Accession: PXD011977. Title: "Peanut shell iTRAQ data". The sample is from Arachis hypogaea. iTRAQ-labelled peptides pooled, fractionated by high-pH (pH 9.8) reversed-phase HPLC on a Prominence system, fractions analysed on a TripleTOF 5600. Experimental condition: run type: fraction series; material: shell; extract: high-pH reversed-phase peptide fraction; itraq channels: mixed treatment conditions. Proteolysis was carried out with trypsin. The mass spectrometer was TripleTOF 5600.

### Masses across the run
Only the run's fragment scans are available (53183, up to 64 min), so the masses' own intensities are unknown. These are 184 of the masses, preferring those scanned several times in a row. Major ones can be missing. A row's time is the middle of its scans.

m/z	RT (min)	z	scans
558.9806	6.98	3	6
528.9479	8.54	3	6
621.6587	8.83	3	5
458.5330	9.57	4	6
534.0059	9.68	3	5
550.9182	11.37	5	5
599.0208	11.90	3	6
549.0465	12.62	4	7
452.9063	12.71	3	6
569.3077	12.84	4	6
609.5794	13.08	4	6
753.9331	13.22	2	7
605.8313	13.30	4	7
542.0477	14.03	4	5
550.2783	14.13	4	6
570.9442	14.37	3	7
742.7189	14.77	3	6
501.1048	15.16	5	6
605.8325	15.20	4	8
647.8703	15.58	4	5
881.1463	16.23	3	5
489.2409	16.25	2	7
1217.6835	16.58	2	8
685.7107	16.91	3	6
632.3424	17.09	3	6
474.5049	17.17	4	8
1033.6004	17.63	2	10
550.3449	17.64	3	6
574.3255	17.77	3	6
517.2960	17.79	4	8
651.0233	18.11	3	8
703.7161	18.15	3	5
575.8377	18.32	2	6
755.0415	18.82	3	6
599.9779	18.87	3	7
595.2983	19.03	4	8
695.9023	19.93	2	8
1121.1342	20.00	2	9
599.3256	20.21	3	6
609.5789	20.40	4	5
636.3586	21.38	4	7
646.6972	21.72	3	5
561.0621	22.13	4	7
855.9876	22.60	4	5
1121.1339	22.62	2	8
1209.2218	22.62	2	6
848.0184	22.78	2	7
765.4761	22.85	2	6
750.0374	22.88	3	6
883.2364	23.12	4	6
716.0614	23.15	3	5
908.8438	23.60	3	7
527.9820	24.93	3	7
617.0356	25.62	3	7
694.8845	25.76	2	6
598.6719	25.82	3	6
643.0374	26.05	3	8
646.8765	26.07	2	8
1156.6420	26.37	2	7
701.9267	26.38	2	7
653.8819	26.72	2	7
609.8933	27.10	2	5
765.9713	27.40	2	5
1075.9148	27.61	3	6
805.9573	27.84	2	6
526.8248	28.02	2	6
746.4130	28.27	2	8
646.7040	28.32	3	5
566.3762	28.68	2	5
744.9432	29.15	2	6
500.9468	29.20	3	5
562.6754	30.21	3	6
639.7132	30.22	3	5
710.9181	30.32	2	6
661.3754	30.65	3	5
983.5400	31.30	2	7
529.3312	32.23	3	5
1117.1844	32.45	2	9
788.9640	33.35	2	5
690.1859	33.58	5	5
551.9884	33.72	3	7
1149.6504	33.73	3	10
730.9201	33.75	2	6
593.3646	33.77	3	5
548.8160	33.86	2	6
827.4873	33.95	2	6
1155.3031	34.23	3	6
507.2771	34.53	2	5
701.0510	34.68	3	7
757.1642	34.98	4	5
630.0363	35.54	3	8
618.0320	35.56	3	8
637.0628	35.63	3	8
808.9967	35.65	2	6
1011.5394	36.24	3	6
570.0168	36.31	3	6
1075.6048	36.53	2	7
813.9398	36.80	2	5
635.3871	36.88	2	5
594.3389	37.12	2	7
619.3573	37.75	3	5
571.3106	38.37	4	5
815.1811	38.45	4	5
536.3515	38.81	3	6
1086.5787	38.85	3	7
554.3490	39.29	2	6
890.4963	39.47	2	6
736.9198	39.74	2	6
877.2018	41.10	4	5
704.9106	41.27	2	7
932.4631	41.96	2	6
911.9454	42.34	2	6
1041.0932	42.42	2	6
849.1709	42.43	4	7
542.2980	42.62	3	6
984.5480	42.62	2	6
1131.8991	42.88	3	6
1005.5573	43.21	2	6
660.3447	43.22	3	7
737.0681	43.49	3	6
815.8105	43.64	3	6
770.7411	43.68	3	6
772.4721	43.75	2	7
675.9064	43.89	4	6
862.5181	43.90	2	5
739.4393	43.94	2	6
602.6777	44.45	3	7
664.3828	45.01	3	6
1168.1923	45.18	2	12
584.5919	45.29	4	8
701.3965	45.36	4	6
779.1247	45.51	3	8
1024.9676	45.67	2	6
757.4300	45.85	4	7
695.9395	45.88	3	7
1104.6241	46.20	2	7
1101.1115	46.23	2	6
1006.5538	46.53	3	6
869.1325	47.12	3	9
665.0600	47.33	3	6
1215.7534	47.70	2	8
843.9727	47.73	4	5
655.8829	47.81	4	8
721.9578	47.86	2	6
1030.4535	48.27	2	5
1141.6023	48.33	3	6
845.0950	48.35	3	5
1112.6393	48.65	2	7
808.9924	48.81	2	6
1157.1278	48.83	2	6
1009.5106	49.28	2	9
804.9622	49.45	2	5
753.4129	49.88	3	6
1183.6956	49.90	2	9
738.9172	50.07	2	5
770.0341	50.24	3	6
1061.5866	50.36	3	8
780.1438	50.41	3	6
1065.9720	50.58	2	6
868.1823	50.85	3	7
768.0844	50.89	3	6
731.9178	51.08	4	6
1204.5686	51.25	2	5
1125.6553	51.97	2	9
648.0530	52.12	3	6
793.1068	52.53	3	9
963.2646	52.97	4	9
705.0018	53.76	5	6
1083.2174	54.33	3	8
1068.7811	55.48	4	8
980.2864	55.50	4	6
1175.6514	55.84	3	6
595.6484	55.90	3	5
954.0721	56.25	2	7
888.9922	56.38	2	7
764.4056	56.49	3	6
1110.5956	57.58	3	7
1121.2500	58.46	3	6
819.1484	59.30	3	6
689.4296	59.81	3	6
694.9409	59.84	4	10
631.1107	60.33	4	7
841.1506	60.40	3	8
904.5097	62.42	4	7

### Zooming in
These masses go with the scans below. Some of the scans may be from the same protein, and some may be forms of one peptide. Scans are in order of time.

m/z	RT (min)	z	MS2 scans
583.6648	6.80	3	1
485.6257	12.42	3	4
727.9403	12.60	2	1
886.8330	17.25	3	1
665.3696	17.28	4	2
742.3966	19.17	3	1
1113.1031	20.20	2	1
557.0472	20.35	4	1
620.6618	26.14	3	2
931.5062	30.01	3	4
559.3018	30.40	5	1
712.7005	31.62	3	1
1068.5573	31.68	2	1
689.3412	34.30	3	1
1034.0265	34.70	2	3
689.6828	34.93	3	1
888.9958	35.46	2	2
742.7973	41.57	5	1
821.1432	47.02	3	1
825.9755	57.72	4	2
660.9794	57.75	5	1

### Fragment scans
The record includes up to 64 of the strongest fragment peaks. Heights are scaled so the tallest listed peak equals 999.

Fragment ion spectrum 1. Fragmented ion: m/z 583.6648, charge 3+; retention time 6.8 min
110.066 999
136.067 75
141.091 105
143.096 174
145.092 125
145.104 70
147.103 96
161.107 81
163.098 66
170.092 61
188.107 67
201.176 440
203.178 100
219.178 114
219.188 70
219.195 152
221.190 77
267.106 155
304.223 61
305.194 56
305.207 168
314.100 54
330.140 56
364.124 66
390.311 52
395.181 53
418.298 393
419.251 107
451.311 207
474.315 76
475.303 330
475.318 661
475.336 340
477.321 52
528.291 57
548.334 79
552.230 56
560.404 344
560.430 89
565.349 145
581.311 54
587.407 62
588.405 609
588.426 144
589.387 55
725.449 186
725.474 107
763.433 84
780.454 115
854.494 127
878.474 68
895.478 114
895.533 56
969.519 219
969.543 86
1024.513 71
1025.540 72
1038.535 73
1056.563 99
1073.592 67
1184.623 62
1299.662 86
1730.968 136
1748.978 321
Annotated peaks:
330.140	internal SQN
418.298	b(1)
451.311	y(1)
475.318	b(2)
548.334	y(2)-NH3
560.404	a(3)
588.405	b(3)
725.449	b(4)
763.433	y(4)-NH3
780.454	y(4)
854.494	b(5)
895.478	y(5)
969.519	b(6)
1024.513	y(6)
1038.535	b(7)-H2O
1056.563	b(7)
1184.623	b(8)
1748.978	prec
Candidate: [+304.2054]-LGIHEDSQNK[+304.2054] (99%)

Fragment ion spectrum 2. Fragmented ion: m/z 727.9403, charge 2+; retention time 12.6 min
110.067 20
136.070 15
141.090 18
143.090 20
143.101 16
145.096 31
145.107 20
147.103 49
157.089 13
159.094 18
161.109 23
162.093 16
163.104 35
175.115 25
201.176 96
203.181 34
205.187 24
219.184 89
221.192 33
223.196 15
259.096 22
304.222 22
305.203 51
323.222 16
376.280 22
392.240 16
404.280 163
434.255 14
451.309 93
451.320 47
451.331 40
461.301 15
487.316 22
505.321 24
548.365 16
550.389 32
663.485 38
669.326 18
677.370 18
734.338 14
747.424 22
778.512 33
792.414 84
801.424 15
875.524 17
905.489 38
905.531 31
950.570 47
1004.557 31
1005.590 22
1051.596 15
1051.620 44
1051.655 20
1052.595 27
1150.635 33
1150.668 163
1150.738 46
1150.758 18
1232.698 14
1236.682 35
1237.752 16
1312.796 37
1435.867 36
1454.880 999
Annotated peaks:
376.280	a(1)
404.280	b(1)
451.320	y(1)
487.316	b(2)-H2O
505.321	b(2)
550.389	y(2)
677.370	b(4)
778.512	y(4)
792.414	b(5)
875.524	y(5)-H2O
905.489	b(6)
1004.557	b(7)
1051.596	y(7)
Candidate: [+304.2054]-VTGDDLVK[+304.2054] (98%)

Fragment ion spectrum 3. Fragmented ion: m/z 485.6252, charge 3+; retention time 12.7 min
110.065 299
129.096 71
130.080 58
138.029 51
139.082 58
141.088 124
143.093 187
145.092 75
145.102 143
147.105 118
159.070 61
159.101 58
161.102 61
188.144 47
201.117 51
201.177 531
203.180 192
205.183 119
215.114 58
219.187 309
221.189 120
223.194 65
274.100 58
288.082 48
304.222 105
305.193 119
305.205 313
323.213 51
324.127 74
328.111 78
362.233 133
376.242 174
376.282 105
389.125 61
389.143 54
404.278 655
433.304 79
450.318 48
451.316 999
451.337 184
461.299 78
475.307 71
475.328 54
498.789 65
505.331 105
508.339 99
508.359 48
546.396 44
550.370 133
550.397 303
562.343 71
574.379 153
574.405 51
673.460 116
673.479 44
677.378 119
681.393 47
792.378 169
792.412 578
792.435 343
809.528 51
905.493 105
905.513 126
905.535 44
The same neutral mass as scan 2, in a different charge state and at about the same time. Shared peaks include scan 2's b(1), b(2), b(4), b(5), b(6), y(1) and y(2).
Annotated peaks:
288.082	internal GDD
376.282	a(1)
404.278	b(1)
451.316	y(1)
505.331	b(2)
550.397	y(2)
562.343	b(3)
677.378	b(4)
792.412	b(5)
905.493	b(6)
Candidate: [+304.2054]-VTGDDLVK[+304.2054] (99%)

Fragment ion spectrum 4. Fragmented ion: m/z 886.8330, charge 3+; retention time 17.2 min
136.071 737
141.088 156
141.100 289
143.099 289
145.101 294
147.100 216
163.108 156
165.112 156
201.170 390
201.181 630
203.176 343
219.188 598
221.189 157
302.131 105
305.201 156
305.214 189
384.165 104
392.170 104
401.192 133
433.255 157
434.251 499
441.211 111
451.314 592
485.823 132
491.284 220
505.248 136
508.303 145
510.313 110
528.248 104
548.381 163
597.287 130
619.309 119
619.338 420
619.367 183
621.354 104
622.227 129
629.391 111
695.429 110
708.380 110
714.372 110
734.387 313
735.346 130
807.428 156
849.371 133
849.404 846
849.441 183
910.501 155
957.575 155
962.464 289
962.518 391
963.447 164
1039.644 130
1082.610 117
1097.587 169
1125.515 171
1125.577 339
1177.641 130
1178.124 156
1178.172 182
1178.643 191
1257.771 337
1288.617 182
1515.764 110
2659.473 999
Annotated peaks:
305.214	tag ion
434.251	b(1)
451.314	y(1)
485.823	y(3) 2+
491.284	b(2)
619.338	b(3)
629.391	y(6) 2+
849.404	b(5)
962.464	b(6)
1125.515	b(7)
1257.771	y(6)
1288.617	b(8)
Candidate: [+304.2054]-EGQN[+0.9840]DIYYITGESK[+304.2054]K[+304.2054] (95%)

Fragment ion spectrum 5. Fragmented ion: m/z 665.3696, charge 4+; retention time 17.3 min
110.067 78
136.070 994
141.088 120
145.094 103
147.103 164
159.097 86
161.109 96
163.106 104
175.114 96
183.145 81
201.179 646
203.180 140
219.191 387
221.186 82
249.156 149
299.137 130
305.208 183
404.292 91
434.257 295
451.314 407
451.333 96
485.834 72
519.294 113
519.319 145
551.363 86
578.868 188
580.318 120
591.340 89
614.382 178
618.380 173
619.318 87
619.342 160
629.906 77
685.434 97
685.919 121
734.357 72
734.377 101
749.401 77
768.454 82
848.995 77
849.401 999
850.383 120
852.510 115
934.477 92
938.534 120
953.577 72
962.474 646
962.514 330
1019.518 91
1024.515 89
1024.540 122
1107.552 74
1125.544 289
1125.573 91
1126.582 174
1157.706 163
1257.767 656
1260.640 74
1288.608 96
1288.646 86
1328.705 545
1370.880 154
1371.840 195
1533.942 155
Same neutral mass as scan 4, in a different charge state and at about the same time. Shared peaks include scan 4's b(1), b(3), b(5), b(6), b(8), y(1), y(3) 2+ and y(6).
Annotated peaks:
434.257	b(1)
451.314	y(1)
485.834	y(3) 2+
578.868	y(5) 2+
591.340	a(3)
619.342	b(3)
685.919	y(7) 2+
734.357	b(4)
848.995	y(9) 2+
849.401	b(5)
962.474	b(6)
1107.552	b(7)-H2O
1125.544	b(7)
1257.767	y(6)
1288.608	b(8)
1370.880	y(7)
1533.942	y(8)
Candidate: [+304.2054]-EGQN[+0.9840]DIYYITGESK[+304.2054]K[+304.2054] (98%)

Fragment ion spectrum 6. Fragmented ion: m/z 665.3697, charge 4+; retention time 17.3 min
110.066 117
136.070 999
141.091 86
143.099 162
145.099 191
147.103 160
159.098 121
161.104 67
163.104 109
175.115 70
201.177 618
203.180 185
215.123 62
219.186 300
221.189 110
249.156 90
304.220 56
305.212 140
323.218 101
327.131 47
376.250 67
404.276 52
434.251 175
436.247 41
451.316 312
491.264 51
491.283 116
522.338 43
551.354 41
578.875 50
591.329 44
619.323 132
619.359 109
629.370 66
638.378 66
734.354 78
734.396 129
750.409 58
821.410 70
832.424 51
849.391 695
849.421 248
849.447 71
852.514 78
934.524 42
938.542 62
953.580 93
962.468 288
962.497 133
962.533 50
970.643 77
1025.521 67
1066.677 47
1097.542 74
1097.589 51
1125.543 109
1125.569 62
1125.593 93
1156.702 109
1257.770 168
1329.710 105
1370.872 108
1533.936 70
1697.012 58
Same precursor as scan 5 and at about the same time. Shared peaks include that scan's b(4), b(5), b(6), b(7), y(1), y(6), y(7) and y(8).
Annotated peaks:
305.212	tag ion
434.251	b(1)
451.316	y(1)
491.283	b(2)
591.329	a(3)
619.323	b(3)
629.370	y(6) 2+
734.354	b(4)
849.391	b(5)
962.468	b(6)
970.643	y(3)
1097.542	a(7)
1125.543	b(7)
1156.702	y(5)
1257.770	y(6)
1329.710	prec 2+
1370.872	y(7)
1533.936	y(8)
Candidate: [+304.2054]-EGQN[+0.9840]DIYYITGESK[+304.2054]K[+304.2054] (95%)

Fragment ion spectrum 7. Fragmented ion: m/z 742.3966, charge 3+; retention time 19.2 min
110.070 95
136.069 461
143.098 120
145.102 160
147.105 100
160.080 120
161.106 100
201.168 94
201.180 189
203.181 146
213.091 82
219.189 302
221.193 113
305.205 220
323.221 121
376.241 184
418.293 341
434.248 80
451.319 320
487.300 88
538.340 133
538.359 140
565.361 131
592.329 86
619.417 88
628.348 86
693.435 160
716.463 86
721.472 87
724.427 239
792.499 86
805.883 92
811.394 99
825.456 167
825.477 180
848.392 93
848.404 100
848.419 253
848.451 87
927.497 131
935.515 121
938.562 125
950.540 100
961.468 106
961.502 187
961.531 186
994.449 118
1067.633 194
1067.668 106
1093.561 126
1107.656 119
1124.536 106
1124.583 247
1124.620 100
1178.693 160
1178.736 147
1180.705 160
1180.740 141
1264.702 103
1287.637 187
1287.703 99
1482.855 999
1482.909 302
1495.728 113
Annotated peaks:
434.248	b(1)
451.319	y(1)
538.359	y(2)
724.427	y(4)
825.456	y(5)
848.404	b(5)
938.562	y(6)
961.502	b(6)
1124.536	b(7)
1264.702	y(8)
1287.637	b(8)
Candidate: [+304.2054]-EGQNDIYYITGESK[+304.2054] (99%)

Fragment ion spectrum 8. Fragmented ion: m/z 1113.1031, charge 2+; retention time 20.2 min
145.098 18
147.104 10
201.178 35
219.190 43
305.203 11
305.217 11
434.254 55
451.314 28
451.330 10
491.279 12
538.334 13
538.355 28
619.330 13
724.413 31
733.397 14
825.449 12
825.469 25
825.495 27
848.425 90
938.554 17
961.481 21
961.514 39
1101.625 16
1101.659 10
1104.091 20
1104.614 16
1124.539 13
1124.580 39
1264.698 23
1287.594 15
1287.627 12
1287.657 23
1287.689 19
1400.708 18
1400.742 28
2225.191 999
Same neutral mass as scan 7, at another charge. Recurring here: that scan's b(7), b(8), y(1), y(2), y(4), y(5), y(6) and y(8).
Annotated peaks:
434.254	b(1)
451.314	y(1)
491.279	b(2)
538.355	y(2)
619.330	b(3)
724.413	y(4)
825.469	y(5)
848.425	b(5)
938.554	y(6)
961.481	b(6)
1101.625	y(7)
1104.091	prec-H2O 2+
1124.539	b(7)
1264.698	y(8)
1287.627	b(8)
1400.708	b(9)
Candidate: [+304.2054]-EGQNDIYYITGESK[+304.2054] (99%)

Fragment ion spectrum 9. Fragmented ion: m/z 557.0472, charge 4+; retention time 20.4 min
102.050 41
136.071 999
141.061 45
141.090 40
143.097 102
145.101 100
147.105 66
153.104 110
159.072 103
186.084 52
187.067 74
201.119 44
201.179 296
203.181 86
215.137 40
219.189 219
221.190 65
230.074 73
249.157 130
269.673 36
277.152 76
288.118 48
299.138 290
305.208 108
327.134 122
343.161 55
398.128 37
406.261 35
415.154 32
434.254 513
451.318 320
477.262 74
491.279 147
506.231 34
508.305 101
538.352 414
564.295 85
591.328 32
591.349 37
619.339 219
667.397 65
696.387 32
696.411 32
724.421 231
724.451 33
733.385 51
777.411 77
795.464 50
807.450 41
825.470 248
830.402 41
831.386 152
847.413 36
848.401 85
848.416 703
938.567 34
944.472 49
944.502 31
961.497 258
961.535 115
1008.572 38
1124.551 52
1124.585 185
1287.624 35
The same neutral mass as scan 7, at another charge. Shared peaks include that scan's b(6), b(7), b(8), y(1), y(2), y(4), y(5) and y(6).
Annotated peaks:
288.118	internal TGE
343.161	internal NDI
406.261	a(1)
434.254	b(1)
451.318	y(1)
491.279	b(2)
506.231	internal NDIY
538.352	y(2)
591.349	a(3)
619.339	b(3)
667.397	y(3)
724.421	y(4)
733.385	b(4)
807.450	y(5)-H2O
825.470	y(5)
830.402	b(5)-H2O
831.386	b(5)-NH3
848.401	b(5)
938.567	y(6)
944.472	b(6)-NH3
961.497	b(6)
1124.551	b(7)
1287.624	b(8)
Candidate: [+304.2054]-EGQNDIYYITGESK[+304.2054] (99%)

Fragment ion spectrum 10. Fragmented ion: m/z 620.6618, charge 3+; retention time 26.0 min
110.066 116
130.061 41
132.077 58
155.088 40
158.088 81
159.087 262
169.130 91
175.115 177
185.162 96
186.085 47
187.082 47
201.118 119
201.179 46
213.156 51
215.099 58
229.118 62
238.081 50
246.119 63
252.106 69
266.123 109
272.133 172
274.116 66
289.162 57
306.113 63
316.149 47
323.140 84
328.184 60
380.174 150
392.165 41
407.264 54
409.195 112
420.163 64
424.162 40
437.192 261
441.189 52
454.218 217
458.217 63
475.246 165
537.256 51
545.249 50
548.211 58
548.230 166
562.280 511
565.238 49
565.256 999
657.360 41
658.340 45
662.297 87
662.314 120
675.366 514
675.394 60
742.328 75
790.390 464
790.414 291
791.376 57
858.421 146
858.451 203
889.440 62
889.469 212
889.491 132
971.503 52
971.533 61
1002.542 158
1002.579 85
Annotated peaks:
186.085	b(2)
229.118	internal DL
272.133	a(3)
289.162	y(2)
316.149	internal DLS
323.140	b(6)-NH3 2+
380.174	b(7) 2+
407.264	internal PPVL
409.195	a(4)
420.163	b(4)-NH3
437.192	b(4)
458.217	y(3)-NH3
475.246	y(3)
537.256	a(5)
545.249	y(4)-NH3
548.230	b(5)-NH3
562.280	y(4)
565.256	b(5)
658.340	y(5)-NH3
662.297	b(6)
675.366	y(5)
742.328	b(7)-NH3
790.390	y(6)
858.421	b(8)
889.440	y(7)
971.503	b(9)
1002.542	y(8)
Candidate: NANHQPPVLVDLSWNR (99%)

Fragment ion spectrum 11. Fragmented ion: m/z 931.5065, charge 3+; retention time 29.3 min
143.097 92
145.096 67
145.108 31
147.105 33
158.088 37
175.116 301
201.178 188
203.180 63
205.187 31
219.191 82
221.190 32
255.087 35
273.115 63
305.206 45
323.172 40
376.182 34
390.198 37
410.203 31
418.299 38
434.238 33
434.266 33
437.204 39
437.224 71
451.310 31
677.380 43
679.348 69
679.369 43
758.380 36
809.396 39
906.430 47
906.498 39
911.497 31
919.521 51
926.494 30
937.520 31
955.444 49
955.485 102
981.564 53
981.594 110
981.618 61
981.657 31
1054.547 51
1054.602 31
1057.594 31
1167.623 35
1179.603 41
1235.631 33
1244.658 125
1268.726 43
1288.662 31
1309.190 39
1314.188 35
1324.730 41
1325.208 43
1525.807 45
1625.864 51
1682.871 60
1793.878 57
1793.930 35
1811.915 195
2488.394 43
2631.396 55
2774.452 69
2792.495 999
Annotated peaks:
175.116	y(1)
273.115	y(2)-NH3
434.266	b(1)
437.224	y(3)
677.380	internal K[+304.2054]DE
679.348	y(5)
906.430	y(14) 2+
919.521	b(10) 2+
955.444	y(7)
981.594	b(3)
1054.547	y(8)
1057.594	b(12) 2+
1167.623	y(9)
1625.864	b(8)
1682.871	y(13)
1793.878	y(14)-H2O
1811.915	y(14)
2792.495	prec
Candidate: [+304.2054]-EK[+304.2054]DEREETLVFEIEFDR (90%)

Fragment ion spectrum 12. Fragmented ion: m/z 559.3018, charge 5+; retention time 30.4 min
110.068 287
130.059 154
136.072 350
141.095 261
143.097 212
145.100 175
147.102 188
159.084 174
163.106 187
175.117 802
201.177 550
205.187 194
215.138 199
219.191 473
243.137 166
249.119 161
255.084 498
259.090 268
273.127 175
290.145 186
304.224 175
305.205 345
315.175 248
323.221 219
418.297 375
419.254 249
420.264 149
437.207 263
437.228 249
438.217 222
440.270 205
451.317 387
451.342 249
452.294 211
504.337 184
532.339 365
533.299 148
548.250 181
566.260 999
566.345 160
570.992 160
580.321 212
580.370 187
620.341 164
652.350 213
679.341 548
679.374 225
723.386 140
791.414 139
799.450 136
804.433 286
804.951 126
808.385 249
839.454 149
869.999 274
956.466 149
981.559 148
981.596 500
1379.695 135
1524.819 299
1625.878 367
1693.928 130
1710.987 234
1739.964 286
Same neutral mass as scan 11, in a different charge state. The peaks in common include that scan's b(3), b(8), y(1) and y(5).
Annotated peaks:
175.117	y(1)
290.145	y(2)
437.207	y(3)
548.250	y(4)-H2O
566.260	y(4)
580.321	b(9) 3+
679.341	y(5)
804.433	b(8)-H2O 2+
808.385	y(6)
981.596	b(3)
1379.695	y(11)-H2O
1524.819	b(7)
1625.878	b(8)
Candidate: [+304.2054]-EK[+304.2054]DEREETLVFEIEFDR (99%)

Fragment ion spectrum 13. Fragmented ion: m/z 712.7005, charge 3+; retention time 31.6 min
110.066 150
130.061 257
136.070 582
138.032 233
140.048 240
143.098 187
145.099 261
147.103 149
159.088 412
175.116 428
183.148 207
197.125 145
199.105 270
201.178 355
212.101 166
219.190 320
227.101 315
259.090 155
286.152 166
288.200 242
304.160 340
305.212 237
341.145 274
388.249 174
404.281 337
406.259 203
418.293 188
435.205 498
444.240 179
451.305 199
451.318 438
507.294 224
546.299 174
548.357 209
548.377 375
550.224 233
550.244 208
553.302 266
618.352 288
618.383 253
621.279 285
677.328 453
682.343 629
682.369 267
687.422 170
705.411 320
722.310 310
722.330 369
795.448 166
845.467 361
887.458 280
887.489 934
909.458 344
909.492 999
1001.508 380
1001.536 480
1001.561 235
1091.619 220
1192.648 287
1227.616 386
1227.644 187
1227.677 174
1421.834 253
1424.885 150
Annotated peaks:
175.116	y(1)
288.200	y(2)
305.212	tag ion
341.145	internal NPE
406.259	b(1)
444.240	y(7) 2+
546.299	y(4)
553.302	b(2)
677.328	y(5)
682.343	b(3)
845.467	b(5)-CH4SO
887.458	y(7)
909.458	b(5)
1001.508	y(8)
1227.616	y(10)
Candidate: [+304.2054]-TM[+15.9949]EINPENPIMEELR (99%)

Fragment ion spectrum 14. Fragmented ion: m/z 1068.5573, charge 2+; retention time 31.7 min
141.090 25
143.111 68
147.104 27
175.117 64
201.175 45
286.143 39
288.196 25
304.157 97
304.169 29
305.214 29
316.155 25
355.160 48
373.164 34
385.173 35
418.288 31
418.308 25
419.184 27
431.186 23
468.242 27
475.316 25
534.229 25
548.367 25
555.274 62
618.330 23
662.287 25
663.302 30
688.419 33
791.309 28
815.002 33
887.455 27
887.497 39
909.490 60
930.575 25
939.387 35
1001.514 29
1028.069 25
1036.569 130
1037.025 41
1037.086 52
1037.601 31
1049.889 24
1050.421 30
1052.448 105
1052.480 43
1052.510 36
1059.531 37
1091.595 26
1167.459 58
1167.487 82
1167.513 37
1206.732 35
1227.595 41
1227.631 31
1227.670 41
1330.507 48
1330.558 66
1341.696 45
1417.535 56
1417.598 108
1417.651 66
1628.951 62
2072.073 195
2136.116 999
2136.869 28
The same neutral mass as scan 13, in a different charge state and at about the same time. Recurring here: that scan's y(1), y(7), y(8) and y(10).
Annotated peaks:
175.117	y(1)
305.214	tag ion
887.455	y(7)
1001.514	y(8)
1059.531	prec-H2O 2+
1227.595	y(10)
Candidate: [+304.2054]-TM[+15.9949]EINPENPIMEELR (70%); or [+304.2054]-PVTTARNEHYSRDER as its M+1 isotope (5%); or anything else (25%)

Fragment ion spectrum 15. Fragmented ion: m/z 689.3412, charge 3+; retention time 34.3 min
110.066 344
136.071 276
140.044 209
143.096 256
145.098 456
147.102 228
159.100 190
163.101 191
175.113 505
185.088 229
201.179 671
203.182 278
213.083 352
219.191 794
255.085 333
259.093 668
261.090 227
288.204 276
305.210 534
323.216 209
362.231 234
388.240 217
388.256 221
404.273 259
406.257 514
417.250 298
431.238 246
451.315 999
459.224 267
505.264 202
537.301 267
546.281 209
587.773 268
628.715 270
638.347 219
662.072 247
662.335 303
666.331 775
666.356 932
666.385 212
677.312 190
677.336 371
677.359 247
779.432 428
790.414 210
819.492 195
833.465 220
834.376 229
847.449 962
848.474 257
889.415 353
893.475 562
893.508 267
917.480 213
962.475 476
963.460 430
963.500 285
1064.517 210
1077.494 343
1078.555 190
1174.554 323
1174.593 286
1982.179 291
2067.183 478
Annotated peaks:
288.204	y(2)
406.257	b(1)
417.250	y(3)
537.301	b(2)
546.281	y(4)
638.347	a(3)
666.356	b(3)
677.336	y(5)
779.432	b(4)
790.414	y(6)
847.449	y(7)
893.475	b(5)
Candidate: [+304.2054]-TMEINPDNGIMEELR (98%)

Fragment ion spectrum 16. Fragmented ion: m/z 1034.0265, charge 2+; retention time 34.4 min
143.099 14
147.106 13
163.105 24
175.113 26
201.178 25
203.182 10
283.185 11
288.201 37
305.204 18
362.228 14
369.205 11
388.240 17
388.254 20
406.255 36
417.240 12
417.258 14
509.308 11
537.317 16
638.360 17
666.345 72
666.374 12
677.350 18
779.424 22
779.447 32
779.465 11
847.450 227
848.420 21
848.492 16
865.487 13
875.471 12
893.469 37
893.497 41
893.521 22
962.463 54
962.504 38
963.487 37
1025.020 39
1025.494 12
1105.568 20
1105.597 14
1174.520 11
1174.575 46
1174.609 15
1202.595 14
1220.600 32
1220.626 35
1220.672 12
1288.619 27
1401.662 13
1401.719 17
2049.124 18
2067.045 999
Annotated peaks:
288.201	y(2)
406.255	b(1)
417.240	y(3)
509.308	a(2)
638.360	a(3)
666.345	b(3)
779.424	b(4)
847.450	y(7)
875.471	b(5)-H2O
893.469	b(5)
962.463	y(8)
1025.020	prec-H2O 2+
1025.494	prec-NH3 2+
1105.568	b(7)
1174.520	y(10)
1220.600	b(8)
1401.662	y(12)
Candidate: [+304.2054]-TMEINPDN[+0.9840]GIMEELR (35%); or anything else (65%)

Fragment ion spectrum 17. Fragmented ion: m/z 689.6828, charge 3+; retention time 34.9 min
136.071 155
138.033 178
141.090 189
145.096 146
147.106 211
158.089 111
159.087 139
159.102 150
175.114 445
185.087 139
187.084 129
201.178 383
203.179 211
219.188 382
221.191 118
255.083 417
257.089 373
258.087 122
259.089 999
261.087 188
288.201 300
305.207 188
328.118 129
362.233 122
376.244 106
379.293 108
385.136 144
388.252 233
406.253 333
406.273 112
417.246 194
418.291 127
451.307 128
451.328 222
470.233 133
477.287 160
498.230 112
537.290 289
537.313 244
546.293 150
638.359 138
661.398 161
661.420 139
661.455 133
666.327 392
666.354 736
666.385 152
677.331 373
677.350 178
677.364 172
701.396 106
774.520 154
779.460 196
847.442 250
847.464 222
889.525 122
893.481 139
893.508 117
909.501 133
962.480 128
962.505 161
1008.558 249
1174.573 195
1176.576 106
Compared with scan 15, this peptide measures about 1.02 Da heavier. Shared peaks include scan 15's b(2), b(3), b(5), y(2), y(3), y(4), y(5) and y(7).
Annotated peaks:
288.201	y(2)
328.118	internal PDN[+0.9840]
385.136	internal PDN[+0.9840]G
406.253	b(1)
417.246	y(3)
537.313	b(2)
546.293	y(4)
638.359	a(3)
666.354	b(3)
677.331	y(5)
847.442	y(7)
893.481	b(5)
962.480	y(8)
1174.573	y(10)
Candidate: [+304.2054]-TMEINPDN[+0.9840]GIMEELR (95%)

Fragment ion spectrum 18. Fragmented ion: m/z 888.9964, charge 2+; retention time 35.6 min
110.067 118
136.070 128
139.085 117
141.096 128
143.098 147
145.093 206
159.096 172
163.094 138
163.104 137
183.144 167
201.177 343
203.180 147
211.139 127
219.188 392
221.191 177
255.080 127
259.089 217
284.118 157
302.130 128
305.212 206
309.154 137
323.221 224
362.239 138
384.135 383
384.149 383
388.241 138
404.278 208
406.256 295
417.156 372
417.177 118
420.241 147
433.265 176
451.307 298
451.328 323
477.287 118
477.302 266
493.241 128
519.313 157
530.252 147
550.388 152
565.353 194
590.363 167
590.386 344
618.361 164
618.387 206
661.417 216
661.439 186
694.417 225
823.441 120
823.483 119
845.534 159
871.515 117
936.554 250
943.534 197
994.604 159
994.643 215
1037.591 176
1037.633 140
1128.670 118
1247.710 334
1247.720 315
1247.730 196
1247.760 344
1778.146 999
Annotated peaks: nothing assigned
Candidate: no confident match

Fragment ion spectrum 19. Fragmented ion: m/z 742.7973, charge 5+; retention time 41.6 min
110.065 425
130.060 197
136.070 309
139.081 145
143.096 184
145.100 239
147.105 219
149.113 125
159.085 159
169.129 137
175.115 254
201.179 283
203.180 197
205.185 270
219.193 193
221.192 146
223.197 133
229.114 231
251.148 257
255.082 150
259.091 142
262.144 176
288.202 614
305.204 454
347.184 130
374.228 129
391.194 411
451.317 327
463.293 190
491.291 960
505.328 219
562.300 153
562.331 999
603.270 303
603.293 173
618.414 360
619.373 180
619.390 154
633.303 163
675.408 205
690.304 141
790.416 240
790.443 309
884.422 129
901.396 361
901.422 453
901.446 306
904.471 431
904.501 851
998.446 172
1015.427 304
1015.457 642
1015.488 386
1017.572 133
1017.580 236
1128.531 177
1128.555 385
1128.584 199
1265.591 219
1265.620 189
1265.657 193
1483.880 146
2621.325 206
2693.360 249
Annotated peaks:
391.194	y(3)
463.293	a(1)
491.291	b(1)
562.331	b(2)
603.270	y(5)
619.373	internal ADK[+304.2054]
633.303	y(11) 2+
675.408	b(3)
690.304	y(6)
790.443	b(4)
901.396	y(8)
901.446	y(15) 2+
904.471	b(5)
904.501	b(11) 2+
1015.457	y(9)
1017.572	b(6)
1128.531	y(10)
1265.591	y(11)
2693.360	y(21)
Candidate: [+304.2054]-WALDNLADK[+304.2054]GDTFYIIHINPNSPDESR (99%)

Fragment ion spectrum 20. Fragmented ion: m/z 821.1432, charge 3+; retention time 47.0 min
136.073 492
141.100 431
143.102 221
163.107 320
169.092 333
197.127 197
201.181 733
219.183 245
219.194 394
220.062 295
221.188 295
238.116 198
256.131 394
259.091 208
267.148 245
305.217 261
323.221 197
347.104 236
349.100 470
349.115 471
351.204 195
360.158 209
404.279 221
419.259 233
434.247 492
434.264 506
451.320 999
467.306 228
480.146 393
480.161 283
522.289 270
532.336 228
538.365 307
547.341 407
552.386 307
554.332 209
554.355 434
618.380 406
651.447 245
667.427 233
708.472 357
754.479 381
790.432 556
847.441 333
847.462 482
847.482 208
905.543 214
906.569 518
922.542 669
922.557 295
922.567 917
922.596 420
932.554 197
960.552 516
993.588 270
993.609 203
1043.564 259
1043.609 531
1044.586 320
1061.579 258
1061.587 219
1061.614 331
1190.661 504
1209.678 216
Annotated peaks: nothing assigned
Candidate: not identified

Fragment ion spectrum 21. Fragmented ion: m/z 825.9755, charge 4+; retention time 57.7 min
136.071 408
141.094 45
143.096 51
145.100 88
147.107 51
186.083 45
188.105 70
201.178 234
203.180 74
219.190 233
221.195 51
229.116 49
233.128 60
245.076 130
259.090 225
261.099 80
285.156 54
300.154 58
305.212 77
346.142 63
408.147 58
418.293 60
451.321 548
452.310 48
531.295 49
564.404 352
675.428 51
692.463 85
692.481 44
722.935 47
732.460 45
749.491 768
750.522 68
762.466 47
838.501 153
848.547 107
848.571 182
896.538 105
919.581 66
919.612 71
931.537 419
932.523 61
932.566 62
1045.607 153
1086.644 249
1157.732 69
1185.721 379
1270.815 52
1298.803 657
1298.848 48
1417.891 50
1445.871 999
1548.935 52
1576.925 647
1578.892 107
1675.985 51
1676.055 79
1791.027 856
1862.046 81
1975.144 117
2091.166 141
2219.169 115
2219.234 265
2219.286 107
Annotated peaks:
245.076	internal DE
285.156	internal VGQ
305.212	tag ion
451.321	y(1)
564.404	y(2)
675.428	y(3)-NH3
692.463	y(3)
732.460	y(4)-NH3
749.491	y(4)
838.501	b(9) 2+
848.547	y(5)
919.581	y(6)
931.537	b(11) 2+
1086.644	b(4)
1185.721	b(5)
1270.815	a(6)
1298.803	b(6)
1445.871	b(7)
1576.925	b(8)
1675.985	b(9)
1791.027	b(10)
1862.046	b(11)
1975.144	b(12)
2219.169	b(14)
Candidate: [+304.2054]-K[+304.2054]GYEVLFMVDAIDEYAVGQLK[+304.2054] (99%)

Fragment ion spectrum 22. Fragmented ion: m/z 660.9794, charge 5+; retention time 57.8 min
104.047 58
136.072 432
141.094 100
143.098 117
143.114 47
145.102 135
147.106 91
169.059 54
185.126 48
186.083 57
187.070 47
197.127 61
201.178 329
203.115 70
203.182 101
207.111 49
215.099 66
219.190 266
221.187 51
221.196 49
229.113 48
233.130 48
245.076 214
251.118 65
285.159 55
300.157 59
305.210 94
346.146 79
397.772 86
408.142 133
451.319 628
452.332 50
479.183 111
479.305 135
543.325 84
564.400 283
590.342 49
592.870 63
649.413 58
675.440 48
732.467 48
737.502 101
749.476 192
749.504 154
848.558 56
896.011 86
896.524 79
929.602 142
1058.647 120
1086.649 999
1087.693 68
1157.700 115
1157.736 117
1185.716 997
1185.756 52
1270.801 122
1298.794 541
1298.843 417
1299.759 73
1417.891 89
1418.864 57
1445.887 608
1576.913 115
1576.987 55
The same neutral mass as scan 21, in a different charge state and at about the same time. The peaks in common include that scan's b(5), b(6), b(7), b(8), y(1), y(2), y(4) and y(5).
Annotated peaks:
187.070	internal DA
245.076	internal DE
285.159	internal VGQ
300.157	internal DAI
346.146	internal MVD
397.772	b(2) 2+
408.142	internal DEY
451.319	y(1)
479.183	internal DEYA
479.305	b(3) 2+
564.400	y(2)
675.440	y(3)-NH3
732.467	y(4)-NH3
737.502	b(1)
749.476	y(4)
848.558	y(5)
896.011	b(10) 2+
929.602	a(3)
1058.647	a(4)
1086.649	b(4)
1185.716	b(5)
1270.801	a(6)
1298.794	b(6)
1445.887	b(7)
1576.913	b(8)
Candidate: [+304.2054]-K[+304.2054]GYEVLFMVDAIDEYAVGQLK[+304.2054] (99%)

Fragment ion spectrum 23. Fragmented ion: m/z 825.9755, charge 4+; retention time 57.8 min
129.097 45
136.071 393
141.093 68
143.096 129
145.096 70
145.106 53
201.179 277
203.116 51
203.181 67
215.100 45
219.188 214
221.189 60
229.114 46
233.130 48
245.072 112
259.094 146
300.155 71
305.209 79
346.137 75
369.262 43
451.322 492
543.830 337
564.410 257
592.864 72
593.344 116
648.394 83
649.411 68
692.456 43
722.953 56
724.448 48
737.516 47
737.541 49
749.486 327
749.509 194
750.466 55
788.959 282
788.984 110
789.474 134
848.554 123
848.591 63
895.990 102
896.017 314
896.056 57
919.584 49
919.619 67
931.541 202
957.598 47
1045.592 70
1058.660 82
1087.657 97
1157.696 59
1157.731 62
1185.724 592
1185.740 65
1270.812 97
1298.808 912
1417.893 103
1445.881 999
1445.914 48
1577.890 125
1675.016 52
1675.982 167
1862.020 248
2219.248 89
Same precursor as scan 21 and at about the same time. Shared peaks include scan 21's b(11), b(11) 2+, y(1), y(2), y(3), y(4), y(5) and y(6).
Annotated peaks:
300.155	internal DAI
369.262	b(1) 2+
451.322	y(1)
543.830	b(4) 2+
564.410	y(2)
692.456	y(3)
737.516	b(1)
749.486	y(4)
788.959	b(8) 2+
848.554	y(5)
895.990	b(10) 2+
919.584	y(6)
931.541	b(11) 2+
957.598	b(3)
1045.592	b(13) 2+
1185.724	b(5)
1270.812	a(6)
1298.808	b(6)
1445.881	b(7)
1675.982	b(9)
1862.020	b(11)
Candidate: [+304.2054]-K[+304.2054]GYEVLFMVDAIDEYAVGQLK[+304.2054] (99%)

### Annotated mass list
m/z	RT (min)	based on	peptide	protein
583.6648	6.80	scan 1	[+304.2054]-LGIHEDSQNK[+304.2054]	Histidine kinase/HSP90-like ATPase domain-containing protein (A0A445AND8)
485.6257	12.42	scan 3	[+304.2054]-VTGDDLVK[+304.2054]	Tyrosinase copper-binding domain-containing protein (A0A444ZWU6)
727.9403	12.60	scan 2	[+304.2054]-VTGDDLVK[+304.2054]	Tyrosinase copper-binding domain-containing protein (A0A444ZWU6)
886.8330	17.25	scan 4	[+304.2054]-EGQN[+0.9840]DIYYITGESK[+304.2054]K[+304.2054]	Histidine kinase/HSP90-like ATPase domain-containing protein (A0A445AND8)
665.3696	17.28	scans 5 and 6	[+304.2054]-EGQN[+0.9840]DIYYITGESK[+304.2054]K[+304.2054]	Histidine kinase/HSP90-like ATPase domain-containing protein (A0A445AND8)
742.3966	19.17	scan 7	[+304.2054]-EGQNDIYYITGESK[+304.2054]	Histidine kinase/HSP90-like ATPase domain-containing protein (A0A445AND8)
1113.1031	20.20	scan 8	[+304.2054]-EGQNDIYYITGESK[+304.2054]	Histidine kinase/HSP90-like ATPase domain-containing protein (A0A445AND8)
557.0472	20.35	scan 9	[+304.2054]-EGQNDIYYITGESK[+304.2054]	Histidine kinase/HSP90-like ATPase domain-containing protein (A0A445AND8)
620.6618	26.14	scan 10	NANHQPPVLVDLSWNR	Tyrosinase copper-binding domain-containing protein (A0A444ZWU6)
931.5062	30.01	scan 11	[+304.2054]-EK[+304.2054]DEREETLVFEIEFDR	Tyrosinase copper-binding domain-containing protein (A0A444ZWU6)
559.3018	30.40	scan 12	[+304.2054]-EK[+304.2054]DEREETLVFEIEFDR	Tyrosinase copper-binding domain-containing protein (A0A444ZWU6)
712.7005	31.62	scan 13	[+304.2054]-TM[+15.9949]EINPENPIMEELR	Histidine kinase/HSP90-like ATPase domain-containing protein (A0A445AND8)
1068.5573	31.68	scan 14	[+304.2054]-TM[+15.9949]EINPENPIMEELR (uncertain)	Histidine kinase/HSP90-like ATPase domain-containing protein (A0A445AND8), if the peptide is right
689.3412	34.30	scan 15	[+304.2054]-TMEINPDNGIMEELR	a variant or close relative of Histidine kinase/HSP90-like ATPase domain-containing protein (A0A445AND8)
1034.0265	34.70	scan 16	[+304.2054]-TMEINPDN[+0.9840]GIMEELR (only a guess)	a variant or close relative of Histidine kinase/HSP90-like ATPase domain-containing protein (A0A445AND8), if the peptide is right
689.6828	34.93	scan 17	[+304.2054]-TMEINPDN[+0.9840]GIMEELR	a variant or close relative of Histidine kinase/HSP90-like ATPase domain-containing protein (A0A445AND8)
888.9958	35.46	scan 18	unknown	-
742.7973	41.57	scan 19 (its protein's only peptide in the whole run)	[+304.2054]-WALDNLADK[+304.2054]GDTFYIIHINPNSPDESR	UspA domain-containing protein (A0A445DFY6) (rests on one peptide)
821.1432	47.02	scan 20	unknown	-
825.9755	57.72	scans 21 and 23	[+304.2054]-K[+304.2054]GYEVLFMVDAIDEYAVGQLK[+304.2054]	Histidine kinase/HSP90-like ATPase domain-containing protein (A0A445AND8)
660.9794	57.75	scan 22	[+304.2054]-K[+304.2054]GYEVLFMVDAIDEYAVGQLK[+304.2054]	Histidine kinase/HSP90-like ATPase domain-containing protein (A0A445AND8)

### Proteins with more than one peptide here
- Scans 1, 4, 5, 6, 7, 8, 9, 13, 15, 17, 21, 22 and 23: 6 peptides of Histidine kinase/HSP90-like ATPase domain-containing protein (Ahy_B01g052015, A0A445AND8) or of its close relatives. Scans 14 and 16 may belong here too.
- Scans 2, 3, 10, 11 and 12: 3 peptides of Tyrosinase copper-binding domain-containing protein (Ahy_B03g063269, A0A444ZWU6). These scans cover residues 133-140, 248-263 and 464-480 of its 571 residues.